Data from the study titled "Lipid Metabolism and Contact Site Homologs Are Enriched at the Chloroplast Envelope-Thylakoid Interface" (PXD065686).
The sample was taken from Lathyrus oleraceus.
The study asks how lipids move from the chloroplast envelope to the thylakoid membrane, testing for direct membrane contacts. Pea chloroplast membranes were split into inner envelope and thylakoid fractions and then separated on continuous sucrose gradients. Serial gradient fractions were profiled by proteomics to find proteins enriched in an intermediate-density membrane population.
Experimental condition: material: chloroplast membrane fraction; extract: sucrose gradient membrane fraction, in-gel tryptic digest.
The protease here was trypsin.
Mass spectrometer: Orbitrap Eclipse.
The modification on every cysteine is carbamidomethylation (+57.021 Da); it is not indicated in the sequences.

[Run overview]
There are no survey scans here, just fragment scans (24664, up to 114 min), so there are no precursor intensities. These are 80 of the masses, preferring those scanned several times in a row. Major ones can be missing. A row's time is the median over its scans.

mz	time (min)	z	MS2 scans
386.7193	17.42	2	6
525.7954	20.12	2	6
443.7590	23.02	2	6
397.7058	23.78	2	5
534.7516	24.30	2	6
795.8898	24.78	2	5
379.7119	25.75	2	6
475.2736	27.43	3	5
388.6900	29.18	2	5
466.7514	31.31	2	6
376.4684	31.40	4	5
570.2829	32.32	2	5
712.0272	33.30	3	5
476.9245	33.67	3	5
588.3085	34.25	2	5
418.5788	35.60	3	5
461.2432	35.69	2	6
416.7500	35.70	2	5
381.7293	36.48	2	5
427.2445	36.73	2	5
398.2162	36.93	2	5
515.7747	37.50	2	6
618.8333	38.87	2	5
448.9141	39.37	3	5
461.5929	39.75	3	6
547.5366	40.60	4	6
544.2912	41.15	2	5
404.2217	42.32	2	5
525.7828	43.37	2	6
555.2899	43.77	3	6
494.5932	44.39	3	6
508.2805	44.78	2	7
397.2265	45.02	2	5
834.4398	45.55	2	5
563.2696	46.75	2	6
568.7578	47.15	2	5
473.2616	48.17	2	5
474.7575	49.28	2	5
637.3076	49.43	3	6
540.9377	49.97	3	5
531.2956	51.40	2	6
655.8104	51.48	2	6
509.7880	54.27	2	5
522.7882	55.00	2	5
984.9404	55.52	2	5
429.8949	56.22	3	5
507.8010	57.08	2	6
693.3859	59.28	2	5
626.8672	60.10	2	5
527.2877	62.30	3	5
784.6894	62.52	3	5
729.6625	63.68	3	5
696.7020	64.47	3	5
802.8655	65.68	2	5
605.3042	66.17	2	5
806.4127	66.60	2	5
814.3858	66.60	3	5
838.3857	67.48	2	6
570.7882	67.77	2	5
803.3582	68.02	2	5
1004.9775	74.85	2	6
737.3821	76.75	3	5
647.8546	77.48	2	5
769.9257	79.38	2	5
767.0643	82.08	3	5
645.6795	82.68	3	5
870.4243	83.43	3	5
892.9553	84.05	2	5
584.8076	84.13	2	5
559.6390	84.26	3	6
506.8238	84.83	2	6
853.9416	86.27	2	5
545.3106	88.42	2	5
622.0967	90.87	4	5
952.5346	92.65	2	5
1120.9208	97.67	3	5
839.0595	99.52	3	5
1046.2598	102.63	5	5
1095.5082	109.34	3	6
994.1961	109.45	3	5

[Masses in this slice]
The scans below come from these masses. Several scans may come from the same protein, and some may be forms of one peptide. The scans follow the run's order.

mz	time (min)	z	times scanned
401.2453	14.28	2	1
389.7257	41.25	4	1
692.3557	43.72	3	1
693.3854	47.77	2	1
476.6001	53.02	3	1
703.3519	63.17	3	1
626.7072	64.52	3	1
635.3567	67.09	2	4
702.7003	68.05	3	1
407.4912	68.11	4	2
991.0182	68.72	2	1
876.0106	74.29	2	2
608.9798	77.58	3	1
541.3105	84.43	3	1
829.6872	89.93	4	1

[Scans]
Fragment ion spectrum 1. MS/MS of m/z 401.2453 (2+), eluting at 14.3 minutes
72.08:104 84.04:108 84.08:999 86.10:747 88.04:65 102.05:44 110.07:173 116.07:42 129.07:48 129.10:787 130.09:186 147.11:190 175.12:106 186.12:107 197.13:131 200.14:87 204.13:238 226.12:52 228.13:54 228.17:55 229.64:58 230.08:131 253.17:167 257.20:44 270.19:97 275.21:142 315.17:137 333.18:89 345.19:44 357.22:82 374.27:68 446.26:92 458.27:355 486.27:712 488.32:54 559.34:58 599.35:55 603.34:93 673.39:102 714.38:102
Assigned peaks: 84.04 -> imm. E-H2O, 84.08 -> imm. K-NH3, 86.10 -> imm. L/I, 102.05 -> imm. E, 129.10 -> y(1)-H2O, 130.09 -> y(1)-NH3, 147.11 -> y(1), 186.12 -> y(2)-H2O, 204.13 -> y(2), 226.12 -> b(2)-NH3, 315.17 -> y(3)-H2O, 333.18 -> y(3), 446.26 -> y(4), 559.34 -> y(5), 673.39 -> y(6)
Possible identities: {"KNILEGK": "99%"}
From: Acetyl-coenzyme A carboxylase carboxyl transferase subunit alpha, chloroplastic (ACCA, Q41008)
Probably co-isolated: LRSEIDNVKK (3+, m/z 401.23): 270.19 -> b(2), 275.21 -> y(2), 357.22 -> b(3), 374.27 -> y(3), 486.27 -> b(4), 488.32 -> y(4), 599.35 -> b(5), 603.34 -> y(5), 714.38 -> b(6)

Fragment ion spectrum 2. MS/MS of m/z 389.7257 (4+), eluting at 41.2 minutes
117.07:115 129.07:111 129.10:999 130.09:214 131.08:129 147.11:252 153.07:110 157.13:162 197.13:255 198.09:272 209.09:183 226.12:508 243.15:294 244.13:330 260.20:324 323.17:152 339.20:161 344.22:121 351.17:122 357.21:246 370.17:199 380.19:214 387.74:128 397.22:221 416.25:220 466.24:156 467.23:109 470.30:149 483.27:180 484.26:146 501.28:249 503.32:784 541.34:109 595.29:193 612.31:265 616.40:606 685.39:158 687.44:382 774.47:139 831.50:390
Assigned peaks: 129.10 -> y(1)-H2O, 130.09 -> y(1)-NH3, 147.11 -> y(1), 226.12 -> b(2)-NH3, 243.15 -> b(2), 244.13 -> int(DK), 260.20 -> y(2), 323.17 -> b(3)-NH3, 344.22 -> y(6)(2+), 357.21 -> int(IDK), 370.17 -> int(PGSQ), 380.19 -> b(4)-NH3, 387.74 -> y(7)(2+), 397.22 -> b(4), 416.25 -> y(8)(2+), 466.24 -> b(5)-H2O, 467.23 -> b(5)-NH3, 470.30 -> int(IDKL), 484.26 -> b(5), 503.32 -> y(4), 595.29 -> b(6)-NH3, 612.31 -> b(6), 616.40 -> y(5), 687.44 -> y(6), 774.47 -> y(7), 831.50 -> y(8)
Possible identities: {"KNPGSQIGSAIDKLK": "99%"}
From: Acetyl-coenzyme A carboxylase carboxyl transferase subunit alpha, chloroplastic (ACCA, Q41008)

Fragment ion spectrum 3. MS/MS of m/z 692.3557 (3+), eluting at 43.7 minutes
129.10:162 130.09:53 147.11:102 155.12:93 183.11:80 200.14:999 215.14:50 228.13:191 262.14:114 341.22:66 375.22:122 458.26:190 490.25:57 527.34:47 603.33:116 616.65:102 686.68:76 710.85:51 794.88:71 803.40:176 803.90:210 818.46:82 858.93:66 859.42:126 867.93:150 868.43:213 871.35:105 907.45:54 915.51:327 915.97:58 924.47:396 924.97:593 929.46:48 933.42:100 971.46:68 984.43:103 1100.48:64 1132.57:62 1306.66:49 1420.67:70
Assigned peaks: 129.10 -> y(1)-H2O, 130.09 -> y(1)-NH3, 147.11 -> y(1), 200.14 -> a(2), 228.13 -> b(2), 262.14 -> y(2), 341.22 -> b(3), 375.22 -> y(3), 458.26 -> y(8)(2+), 490.25 -> y(4), 603.33 -> y(5), 616.65 -> y(17)(3+), 686.68 -> precursor-NH3(3+), 710.85 -> y(13)(2+), 794.88 -> y(15)-NH3(2+), 803.40 -> y(15)(2+), 803.90 -> y(15)(2+) M+1, 818.46 -> y(7), 858.93 -> y(16)-H2O(2+), 859.42 -> y(16)-NH3(2+), 867.93 -> y(16)(2+), 868.43 -> y(16)(2+) M+1, 907.45 -> b(17)(2+), 915.51 -> y(8), 915.97 -> y(17)-NH3(2+), 924.47 -> y(17)(2+), 924.97 -> y(17)(2+) M+1, 1420.67 -> y(13)
Possible identities: {"NILEGKDSSSEPSKLDLDK": "99%"}
From: Acetyl-coenzyme A carboxylase carboxyl transferase subunit alpha, chloroplastic (ACCA, Q41008)

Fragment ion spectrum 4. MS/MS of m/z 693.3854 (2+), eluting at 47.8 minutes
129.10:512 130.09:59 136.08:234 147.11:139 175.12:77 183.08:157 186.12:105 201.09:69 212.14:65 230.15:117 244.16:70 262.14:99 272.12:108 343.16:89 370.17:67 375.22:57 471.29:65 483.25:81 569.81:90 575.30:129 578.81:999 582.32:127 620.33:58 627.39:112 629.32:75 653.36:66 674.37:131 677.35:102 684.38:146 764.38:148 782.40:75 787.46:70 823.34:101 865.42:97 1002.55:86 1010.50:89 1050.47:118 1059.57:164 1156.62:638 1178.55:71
Assigned peaks: 129.10 -> y(1)-H2O, 130.09 -> y(1)-NH3, 147.11 -> y(1), 183.08 -> int(AE-H2O), 201.09 -> int(AE), 212.14 -> b(2)-H2O, 230.15 -> b(2), 262.14 -> y(2), 343.16 -> int(TPGS), 370.17 -> int(PGSQ), 375.22 -> y(3), 483.25 -> int(PGSQI), 569.81 -> y(11)-H2O(2+), 575.30 -> y(5), 578.81 -> y(11)(2+), 582.32 -> int(PGSQIV), 620.33 -> b(12)(2+), 674.37 -> y(6), 684.38 -> precursor-H2O(2+), 787.46 -> y(7), 1002.55 -> y(9), 1059.57 -> y(10), 1156.62 -> y(11)
Possible identities: {"KTPGSQIVAELDK": "99%"}
From: Acetyl-coenzyme A carboxylase carboxyl transferase subunit alpha, chloroplastic (ACCA, Q41008)

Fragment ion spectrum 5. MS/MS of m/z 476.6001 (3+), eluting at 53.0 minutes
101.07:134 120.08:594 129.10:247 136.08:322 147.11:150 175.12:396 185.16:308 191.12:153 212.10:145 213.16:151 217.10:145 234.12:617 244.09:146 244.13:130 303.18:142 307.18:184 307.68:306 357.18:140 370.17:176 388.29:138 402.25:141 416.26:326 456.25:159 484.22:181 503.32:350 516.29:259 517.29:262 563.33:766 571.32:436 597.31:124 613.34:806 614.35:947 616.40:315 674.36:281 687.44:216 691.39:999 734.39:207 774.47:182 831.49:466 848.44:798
Compared with scan 2, the neutral mass is about 128.10 Da lighter. Recurring here: that scan's y(1), y(4), y(5), y(6), y(7) and y(8). Moved by the same mass: scan 2's b(6) to 484.22 (b(5) here).
Assigned peaks: 101.07 -> imm. Q, 129.10 -> y(1)-H2O, 147.11 -> y(1), 212.10 -> b(2), 388.29 -> y(3), 484.22 -> b(5), 503.32 -> y(4), 616.40 -> y(5), 687.44 -> y(6), 774.47 -> y(7), 831.49 -> y(8)
Possible identities: {"NPGSQIGSAIDKLK": "99%"}
From: Acetyl-coenzyme A carboxylase carboxyl transferase subunit alpha, chloroplastic (ACCA, Q41008)
Probably co-isolated: VLENLGADPNNIR (3+, m/z 475.59): 175.12 -> y(1), 213.16 -> b(2), 402.25 -> y(3), 456.25 -> b(4), 516.29 -> y(4), 613.34 -> y(5)

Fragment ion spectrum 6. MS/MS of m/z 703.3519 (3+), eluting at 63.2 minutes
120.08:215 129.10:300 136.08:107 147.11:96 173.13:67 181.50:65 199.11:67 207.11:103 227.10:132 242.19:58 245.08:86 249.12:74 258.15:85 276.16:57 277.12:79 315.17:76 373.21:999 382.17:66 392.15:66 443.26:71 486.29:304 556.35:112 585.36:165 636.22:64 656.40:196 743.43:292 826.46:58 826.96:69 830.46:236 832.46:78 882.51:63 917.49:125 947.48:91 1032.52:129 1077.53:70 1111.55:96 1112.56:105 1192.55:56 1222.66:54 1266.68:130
Assigned peaks: 120.08 -> imm. F, 129.10 -> y(1)-H2O, 147.11 -> y(1), 199.11 -> int(PE-CO), 227.10 -> int(PE), 242.19 -> b(2), 245.08 -> int(ED), 249.12 -> int(FE-CO), 258.15 -> y(2)-H2O, 276.16 -> y(2), 277.12 -> int(FE), 315.17 -> int(NSI), 373.21 -> y(3), 392.15 -> int(FED), 443.26 -> b(4), 486.29 -> y(4), 556.35 -> b(5), 585.36 -> y(5), 656.40 -> y(6), 743.43 -> y(7), 830.46 -> y(8), 832.46 -> b(7), 917.49 -> y(9), 947.48 -> b(8), 1032.52 -> y(10)
Possible identities: {"LKNSIFEDEDSSSAVLPEK": "99%"}
From: Acetyl-coenzyme A carboxylase carboxyl transferase subunit alpha, chloroplastic (ACCA, Q41008)

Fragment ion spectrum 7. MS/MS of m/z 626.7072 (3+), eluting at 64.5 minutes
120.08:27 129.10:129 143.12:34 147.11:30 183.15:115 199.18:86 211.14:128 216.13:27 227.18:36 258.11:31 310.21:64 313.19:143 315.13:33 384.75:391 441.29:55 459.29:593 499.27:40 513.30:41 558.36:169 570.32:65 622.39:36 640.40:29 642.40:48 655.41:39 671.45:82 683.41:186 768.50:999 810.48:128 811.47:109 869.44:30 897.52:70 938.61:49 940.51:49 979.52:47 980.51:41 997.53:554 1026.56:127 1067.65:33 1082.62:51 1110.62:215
Assigned peaks: 129.10 -> y(1)-H2O, 147.11 -> y(1), 183.15 -> int(IP-CO), 211.14 -> int(IP), 216.13 -> int(SK), 258.11 -> int(QE), 310.21 -> int(PLV), 313.19 -> int(PSK), 315.13 -> int(QEG), 384.75 -> y(7)(2+), 441.29 -> y(4)-H2O, 459.29 -> y(4), 499.27 -> b(10)(2+), 513.30 -> b(5), 558.36 -> y(5), 570.32 -> b(6), 622.39 -> int(PLVPSK), 655.41 -> a(7), 671.45 -> y(6), 683.41 -> b(7), 768.50 -> y(7), 811.47 -> b(8), 938.61 -> y(9), 940.51 -> b(9), 979.52 -> b(10)-H2O, 980.51 -> b(10)-NH3, 997.53 -> b(10), 1067.65 -> y(10), 1082.62 -> a(11), 1110.62 -> b(11)
Possible identities: {"KLGVDGIQEGIPLVPSKK": "99%"}
From: Acetyl-coenzyme A carboxylase carboxyl transferase subunit alpha, chloroplastic (ACCA, Q41008)

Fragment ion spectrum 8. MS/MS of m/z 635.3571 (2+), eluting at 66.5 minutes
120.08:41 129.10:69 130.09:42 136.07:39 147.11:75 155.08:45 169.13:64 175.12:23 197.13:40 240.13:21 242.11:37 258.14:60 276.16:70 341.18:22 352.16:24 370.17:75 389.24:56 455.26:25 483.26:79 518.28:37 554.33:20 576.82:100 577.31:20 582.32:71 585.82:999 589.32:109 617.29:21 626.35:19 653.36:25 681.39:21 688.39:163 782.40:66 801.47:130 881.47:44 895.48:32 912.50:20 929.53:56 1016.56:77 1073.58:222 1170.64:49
Assigned peaks: 129.10 -> y(1)-H2O, 130.09 -> y(1)-NH3, 147.11 -> y(1), 155.08 -> int(PG), 169.13 -> a(2), 197.13 -> b(2), 242.11 -> int(PGS), 258.14 -> y(2)-H2O, 276.16 -> y(2), 341.18 -> b(4), 370.17 -> int(PGSQ), 389.24 -> y(3), 483.26 -> int(PGSQI), 518.28 -> y(4), 554.33 -> a(6), 576.82 -> y(11)-H2O(2+), 577.31 -> y(11)-NH3(2+), 582.32 -> b(6), 585.82 -> y(11)(2+), 589.32 -> y(5), 626.35 -> precursor-H2O(2+), 681.39 -> b(7), 688.39 -> y(6), 801.47 -> y(7), 881.47 -> b(9), 912.50 -> y(8)-NH3, 929.53 -> y(8), 1016.56 -> y(9), 1073.58 -> y(10), 1170.64 -> y(11)
Possible identities: {"VPGSQIVAEIEK": "99%"}
From: Acetyl-coenzyme A carboxylase carboxyl transferase subunit alpha, chloroplastic (ACCA, Q41008)

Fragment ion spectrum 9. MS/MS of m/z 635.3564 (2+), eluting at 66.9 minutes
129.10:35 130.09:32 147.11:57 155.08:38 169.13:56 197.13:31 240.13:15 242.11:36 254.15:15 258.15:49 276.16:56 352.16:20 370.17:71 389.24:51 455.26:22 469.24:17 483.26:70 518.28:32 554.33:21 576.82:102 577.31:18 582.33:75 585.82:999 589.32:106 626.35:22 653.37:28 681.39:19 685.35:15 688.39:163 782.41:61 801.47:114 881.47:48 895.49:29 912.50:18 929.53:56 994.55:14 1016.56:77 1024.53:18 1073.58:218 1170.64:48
Same precursor as scan 8 and at about the same time. Recurring here: that scan's y(5), y(6), y(7), y(8), y(9), y(10), y(11) and y(11)(2+).
Assigned peaks: 129.10 -> y(1)-H2O, 130.09 -> y(1)-NH3, 147.11 -> y(1), 155.08 -> int(PG), 169.13 -> a(2), 197.13 -> b(2), 242.11 -> int(PGS), 254.15 -> b(3), 258.15 -> y(2)-H2O, 276.16 -> y(2), 370.17 -> int(PGSQ), 389.24 -> y(3), 469.24 -> b(5), 483.26 -> int(PGSQI), 518.28 -> y(4), 554.33 -> a(6), 576.82 -> y(11)-H2O(2+), 577.31 -> y(11)-NH3(2+), 582.33 -> b(6), 585.82 -> y(11)(2+), 589.32 -> y(5), 626.35 -> precursor-H2O(2+), 681.39 -> b(7), 688.39 -> y(6), 801.47 -> y(7), 881.47 -> b(9), 912.50 -> y(8)-NH3, 929.53 -> y(8), 994.55 -> b(10), 1016.56 -> y(9), 1073.58 -> y(10), 1170.64 -> y(11)
Possible identities: {"VPGSQIVAEIEK": "99%"}
From: Acetyl-coenzyme A carboxylase carboxyl transferase subunit alpha, chloroplastic (ACCA, Q41008)

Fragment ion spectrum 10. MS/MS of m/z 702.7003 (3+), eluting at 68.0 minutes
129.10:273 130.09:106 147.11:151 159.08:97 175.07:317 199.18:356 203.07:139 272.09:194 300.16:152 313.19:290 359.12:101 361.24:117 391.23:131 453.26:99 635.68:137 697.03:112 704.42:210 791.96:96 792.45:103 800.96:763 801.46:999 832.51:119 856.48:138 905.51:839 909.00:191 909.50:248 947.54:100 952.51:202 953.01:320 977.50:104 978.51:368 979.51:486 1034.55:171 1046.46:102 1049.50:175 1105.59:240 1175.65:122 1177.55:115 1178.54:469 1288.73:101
Assigned peaks: 129.10 -> y(1)-H2O, 130.09 -> y(1)-NH3, 147.11 -> y(1), 175.07 -> a(2), 203.07 -> b(2), 272.09 -> b(3)-H2O, 313.19 -> int(PSK), 359.12 -> b(4)-H2O, 361.24 -> y(3), 697.03 -> precursor-NH3(3+), 704.42 -> y(6), 791.96 -> y(14)-H2O(2+), 792.45 -> y(14)-NH3(2+), 800.96 -> y(14)(2+), 801.46 -> y(14)(2+) M+1, 832.51 -> y(7), 856.48 -> y(15)-H2O(2+), 909.00 -> y(16)(2+), 909.50 -> y(16)(2+) M+1, 947.54 -> y(8), 952.51 -> y(17)(2+), 953.01 -> y(17)(2+) M+1, 1046.46 -> b(10), 1175.65 -> y(10), 1288.73 -> y(11)
Possible identities: {"DSSSEPSKLDLDKTIETLK": "99%"}
From: Acetyl-coenzyme A carboxylase carboxyl transferase subunit alpha, chloroplastic (ACCA, Q41008)
Probably co-isolated: GEIAEPQISFVSK (2+, m/z 702.87): 300.16 -> b(3), 905.51 -> y(8), 1034.55 -> y(9), 1105.59 -> y(10)

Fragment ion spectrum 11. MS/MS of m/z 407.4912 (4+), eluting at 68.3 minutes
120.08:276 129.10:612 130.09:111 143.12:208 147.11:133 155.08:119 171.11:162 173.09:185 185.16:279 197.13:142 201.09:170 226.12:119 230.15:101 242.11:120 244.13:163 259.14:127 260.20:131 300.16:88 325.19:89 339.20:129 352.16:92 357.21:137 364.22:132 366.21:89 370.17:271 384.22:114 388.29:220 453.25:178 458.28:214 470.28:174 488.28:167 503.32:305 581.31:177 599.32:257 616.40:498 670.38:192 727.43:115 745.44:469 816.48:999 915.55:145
Relative to scan 4, this peptide measures about 241.18 Da heavier. Shared peaks include scan 4's b(2) and y(1). Shifted by that mass: that scan's y(2) to 503.32 (y(4) here), y(3) to 616.40 (y(5) here), y(5) to 816.48 (y(7) here), y(6) to 915.55 (y(8) here).
Assigned peaks: 129.10 -> y(1)-H2O, 130.09 -> y(1)-NH3, 143.12 -> int(VA-CO), 147.11 -> y(1), 155.08 -> int(PG), 171.11 -> int(VA), 173.09 -> int(AE-CO), 201.09 -> int(AE), 230.15 -> b(2), 242.11 -> int(PGS), 244.13 -> int(DK), 260.20 -> y(2), 300.16 -> int(VAE), 357.21 -> int(LDK), 364.22 -> y(6)-H2O(2+), 366.21 -> b(4)-H2O, 370.17 -> int(PGSQ), 384.22 -> b(4), 388.29 -> y(3), 453.25 -> b(5)-H2O, 458.28 -> y(8)(2+), 503.32 -> y(4), 616.40 -> y(5), 727.43 -> y(6)-H2O, 745.44 -> y(6), 816.48 -> y(7), 915.55 -> y(8)
Possible identities: {"KTPGSQIVAELDKLK": "99%"}
From: Acetyl-coenzyme A carboxylase carboxyl transferase subunit alpha, chloroplastic (ACCA, Q41008)

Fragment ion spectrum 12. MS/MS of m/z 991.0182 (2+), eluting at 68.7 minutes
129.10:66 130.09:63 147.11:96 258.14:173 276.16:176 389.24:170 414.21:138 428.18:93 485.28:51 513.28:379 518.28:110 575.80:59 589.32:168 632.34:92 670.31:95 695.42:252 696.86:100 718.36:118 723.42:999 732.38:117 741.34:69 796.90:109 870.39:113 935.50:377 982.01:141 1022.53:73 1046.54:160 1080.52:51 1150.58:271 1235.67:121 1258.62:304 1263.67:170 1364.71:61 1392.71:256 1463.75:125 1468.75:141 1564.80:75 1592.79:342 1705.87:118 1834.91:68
Assigned peaks: 129.10 -> y(1)-H2O, 130.09 -> y(1)-NH3, 147.11 -> y(1), 258.14 -> y(2)-H2O, 276.16 -> y(2), 389.24 -> y(3), 414.21 -> b(3), 428.18 -> int(PDSQ), 485.28 -> a(4), 513.28 -> b(4), 518.28 -> y(4), 575.80 -> b(10)(2+), 589.32 -> y(5), 632.34 -> b(11)(2+), 670.31 -> int(PDSQIE), 695.42 -> a(6), 696.86 -> b(12)(2+), 718.36 -> y(6), 723.42 -> b(6), 732.38 -> b(13)(2+), 796.90 -> b(14)(2+), 935.50 -> b(8), 982.01 -> precursor-H2O(2+), 1022.53 -> b(9), 1046.54 -> y(9), 1150.58 -> b(10), 1235.67 -> a(11), 1258.62 -> y(11), 1263.67 -> b(11), 1364.71 -> a(12), 1392.71 -> b(12), 1463.75 -> b(13), 1468.75 -> y(13), 1564.80 -> a(14), 1592.79 -> b(14), 1705.87 -> b(15), 1834.91 -> b(16)
Possible identities: {"RQEVPIPDSQIEAEIEK": "99%"}
From: Acetyl-coenzyme A carboxylase carboxyl transferase subunit alpha, chloroplastic (ACCA, Q41008)

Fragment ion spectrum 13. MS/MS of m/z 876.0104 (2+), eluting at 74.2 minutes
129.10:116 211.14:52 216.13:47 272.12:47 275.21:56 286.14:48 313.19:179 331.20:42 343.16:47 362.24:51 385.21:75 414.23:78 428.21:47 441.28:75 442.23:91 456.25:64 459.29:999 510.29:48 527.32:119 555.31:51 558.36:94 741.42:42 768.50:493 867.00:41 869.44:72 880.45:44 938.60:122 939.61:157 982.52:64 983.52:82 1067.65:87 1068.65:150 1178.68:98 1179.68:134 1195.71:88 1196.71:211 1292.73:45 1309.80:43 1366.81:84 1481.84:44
Assigned peaks: 129.10 -> y(1)-H2O, 211.14 -> int(IP), 216.13 -> int(SK), 272.12 -> int(GVD), 275.21 -> y(2), 286.14 -> int(DGI), 313.19 -> int(PSK), 362.24 -> y(3), 385.21 -> b(4), 414.23 -> a(5), 428.21 -> int(GIQE), 441.28 -> y(4)-H2O, 442.23 -> b(5), 459.29 -> y(4), 527.32 -> a(6), 555.31 -> b(6), 558.36 -> y(5), 768.50 -> y(7), 867.00 -> precursor-NH3(2+), 869.44 -> b(9), 938.60 -> y(9), 939.61 -> y(9) M+1, 982.52 -> b(10), 983.52 -> b(10) M+1, 1067.65 -> y(10), 1068.65 -> y(10) M+1, 1178.68 -> y(11)-NH3, 1179.68 -> y(11)-NH3 M+1, 1195.71 -> y(11), 1196.71 -> y(11) M+1
Possible identities: {"LGVDGIQEGIPLVPSKK with an M+1 precursor": "99%"}
From: Acetyl-coenzyme A carboxylase carboxyl transferase subunit alpha, chloroplastic (ACCA, Q41008)

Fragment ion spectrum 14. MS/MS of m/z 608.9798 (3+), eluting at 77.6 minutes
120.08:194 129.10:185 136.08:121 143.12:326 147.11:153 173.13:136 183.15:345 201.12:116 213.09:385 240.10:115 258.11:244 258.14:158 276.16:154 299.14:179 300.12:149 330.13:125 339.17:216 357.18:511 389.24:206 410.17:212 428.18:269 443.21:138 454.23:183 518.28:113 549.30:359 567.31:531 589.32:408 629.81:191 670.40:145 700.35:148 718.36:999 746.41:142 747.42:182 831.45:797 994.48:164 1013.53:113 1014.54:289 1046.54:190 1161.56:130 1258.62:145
Relative to scan 12, this peptide measures about 156.10 Da lighter. Recurring here: scan 12's y(1), y(2), y(3), y(4), y(5), y(6), y(9) and y(11). Shifted by that mass: that scan's b(3) to 258.11 (b(2) here), b(4) to 357.18 (b(3) here), b(6) to 567.31 (b(5) here), b(10) to 994.48 (b(9) here).
Assigned peaks: 129.10 -> y(1)-H2O, 147.11 -> y(1), 213.09 -> int(PD), 240.10 -> b(2)-H2O, 258.11 -> b(2), 258.14 -> y(2)-H2O, 276.16 -> y(2), 300.12 -> int(PDS), 330.13 -> int(EAE), 339.17 -> b(3)-H2O, 357.18 -> b(3), 389.24 -> y(3), 428.18 -> int(PDSQ), 443.21 -> int(IEAE), 454.23 -> b(4), 518.28 -> y(4), 549.30 -> b(5)-H2O, 567.31 -> b(5), 589.32 -> y(5), 629.81 -> y(11)(2+), 700.35 -> y(6)-H2O, 718.36 -> y(6), 831.45 -> y(7), 994.48 -> b(9), 1046.54 -> y(9), 1161.56 -> y(10), 1258.62 -> y(11)
Possible identities: {"QEVPIPDSQIEAEIEK": "99%"}
From: Acetyl-coenzyme A carboxylase carboxyl transferase subunit alpha, chloroplastic (ACCA, Q41008)

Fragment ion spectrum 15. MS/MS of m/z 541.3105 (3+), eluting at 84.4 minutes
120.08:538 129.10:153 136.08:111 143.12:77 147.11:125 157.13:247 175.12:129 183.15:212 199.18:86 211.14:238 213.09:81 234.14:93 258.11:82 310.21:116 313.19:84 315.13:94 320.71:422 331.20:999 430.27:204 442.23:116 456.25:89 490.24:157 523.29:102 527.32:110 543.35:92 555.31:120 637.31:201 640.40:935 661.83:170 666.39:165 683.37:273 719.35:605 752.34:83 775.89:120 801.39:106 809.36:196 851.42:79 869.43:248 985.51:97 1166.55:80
Assigned peaks: 129.10 -> y(1)-H2O, 143.12 -> a(2), 147.11 -> y(1), 183.15 -> int(IP-CO), 211.14 -> int(IP), 234.14 -> y(2), 258.11 -> int(QE), 310.21 -> int(PLV), 313.19 -> y(3)-H2O, 315.13 -> int(QEG), 320.71 -> y(6)(2+), 331.20 -> y(3), 430.27 -> y(4), 442.23 -> b(5), 527.32 -> a(6), 543.35 -> y(5), 555.31 -> b(6), 640.40 -> y(6), 683.37 -> b(7), 851.42 -> b(9)-H2O, 869.43 -> b(9)
Possible identities: {"LGVDGIQEGIPLVPSK": "99%"}
From: Acetyl-coenzyme A carboxylase carboxyl transferase subunit alpha, chloroplastic (ACCA, Q41008)

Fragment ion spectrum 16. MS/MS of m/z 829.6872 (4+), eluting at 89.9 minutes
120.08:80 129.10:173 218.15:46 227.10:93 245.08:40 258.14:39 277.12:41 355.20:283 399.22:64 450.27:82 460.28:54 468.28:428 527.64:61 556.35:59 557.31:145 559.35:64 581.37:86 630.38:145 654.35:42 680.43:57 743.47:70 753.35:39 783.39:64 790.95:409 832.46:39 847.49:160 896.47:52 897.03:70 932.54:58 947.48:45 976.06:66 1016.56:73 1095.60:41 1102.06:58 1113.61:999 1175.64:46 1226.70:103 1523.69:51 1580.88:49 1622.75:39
Compared with scan 6, the neutral mass is about 1207.69 Da heavier. The peaks in common include scan 6's b(5), b(7) and b(8). Moved by the same mass: scan 6's y(3) to 1580.88 (y(15) here).
Assigned peaks: 120.08 -> imm. F, 129.10 -> y(1)-H2O, 218.15 -> y(2), 227.10 -> int(PE), 245.08 -> int(ED), 258.14 -> int(EK), 277.12 -> int(FE), 355.20 -> int(PEK), 460.28 -> y(4), 468.28 -> int(LPEK), 527.64 -> y(15)(3+), 556.35 -> b(5), 557.31 -> y(11)(2+), 559.35 -> y(5), 630.38 -> y(6), 743.47 -> y(7), 753.35 -> b(14)-H2O(2+), 790.95 -> y(15)(2+), 832.46 -> b(7), 847.49 -> y(16)(2+), 897.03 -> y(17)(2+), 932.54 -> y(18)(2+), 947.48 -> b(8), 976.06 -> y(19)(2+), 1016.56 -> y(10), 1095.60 -> y(11)-H2O, 1102.06 -> b(20)(2+), 1113.61 -> y(11), 1226.70 -> y(12), 1523.69 -> b(14), 1580.88 -> y(15), 1622.75 -> b(15)
Possible identities: {"LKNSIFEDEDSSSAVLPEKIPGSEIAVEIAK": "99%"}
From: Acetyl-coenzyme A carboxylase carboxyl transferase subunit alpha, chloroplastic (ACCA, Q41008)

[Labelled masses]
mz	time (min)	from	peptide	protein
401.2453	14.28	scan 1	KNILEGK	ACCA
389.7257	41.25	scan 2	KNPGSQIGSAIDKLK	ACCA
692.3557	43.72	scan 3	NILEGKDSSSEPSKLDLDK	ACCA
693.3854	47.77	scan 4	KTPGSQIVAELDK	ACCA
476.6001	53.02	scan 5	NPGSQIGSAIDKLK	ACCA
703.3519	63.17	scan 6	LKNSIFEDEDSSSAVLPEK	ACCA
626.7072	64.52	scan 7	KLGVDGIQEGIPLVPSKK	ACCA
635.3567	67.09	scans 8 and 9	VPGSQIVAEIEK	ACCA
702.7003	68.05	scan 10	DSSSEPSKLDLDKTIETLK	ACCA
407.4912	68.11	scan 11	KTPGSQIVAELDKLK	ACCA
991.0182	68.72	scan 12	RQEVPIPDSQIEAEIEK	ACCA
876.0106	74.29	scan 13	LGVDGIQEGIPLVPSKK with an M+1 precursor	ACCA
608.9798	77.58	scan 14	QEVPIPDSQIEAEIEK	ACCA
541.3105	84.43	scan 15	LGVDGIQEGIPLVPSK	ACCA
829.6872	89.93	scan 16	LKNSIFEDEDSSSAVLPEKIPGSEIAVEIAK	ACCA

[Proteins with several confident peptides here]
- Scans 1, 2, 3, 4, 5, 6, 7, 8, 9, 10, 11, 12, 13, 14, 15 and 16: 15 peptides of Acetyl-coenzyme A carboxylase carboxyl transferase subunit alpha, chloroplastic (ACCA, Q41008). These scans cover residues 399-416, 430-446, 462-476, 490-504, 518-560 and 563-588 of its 875 residues.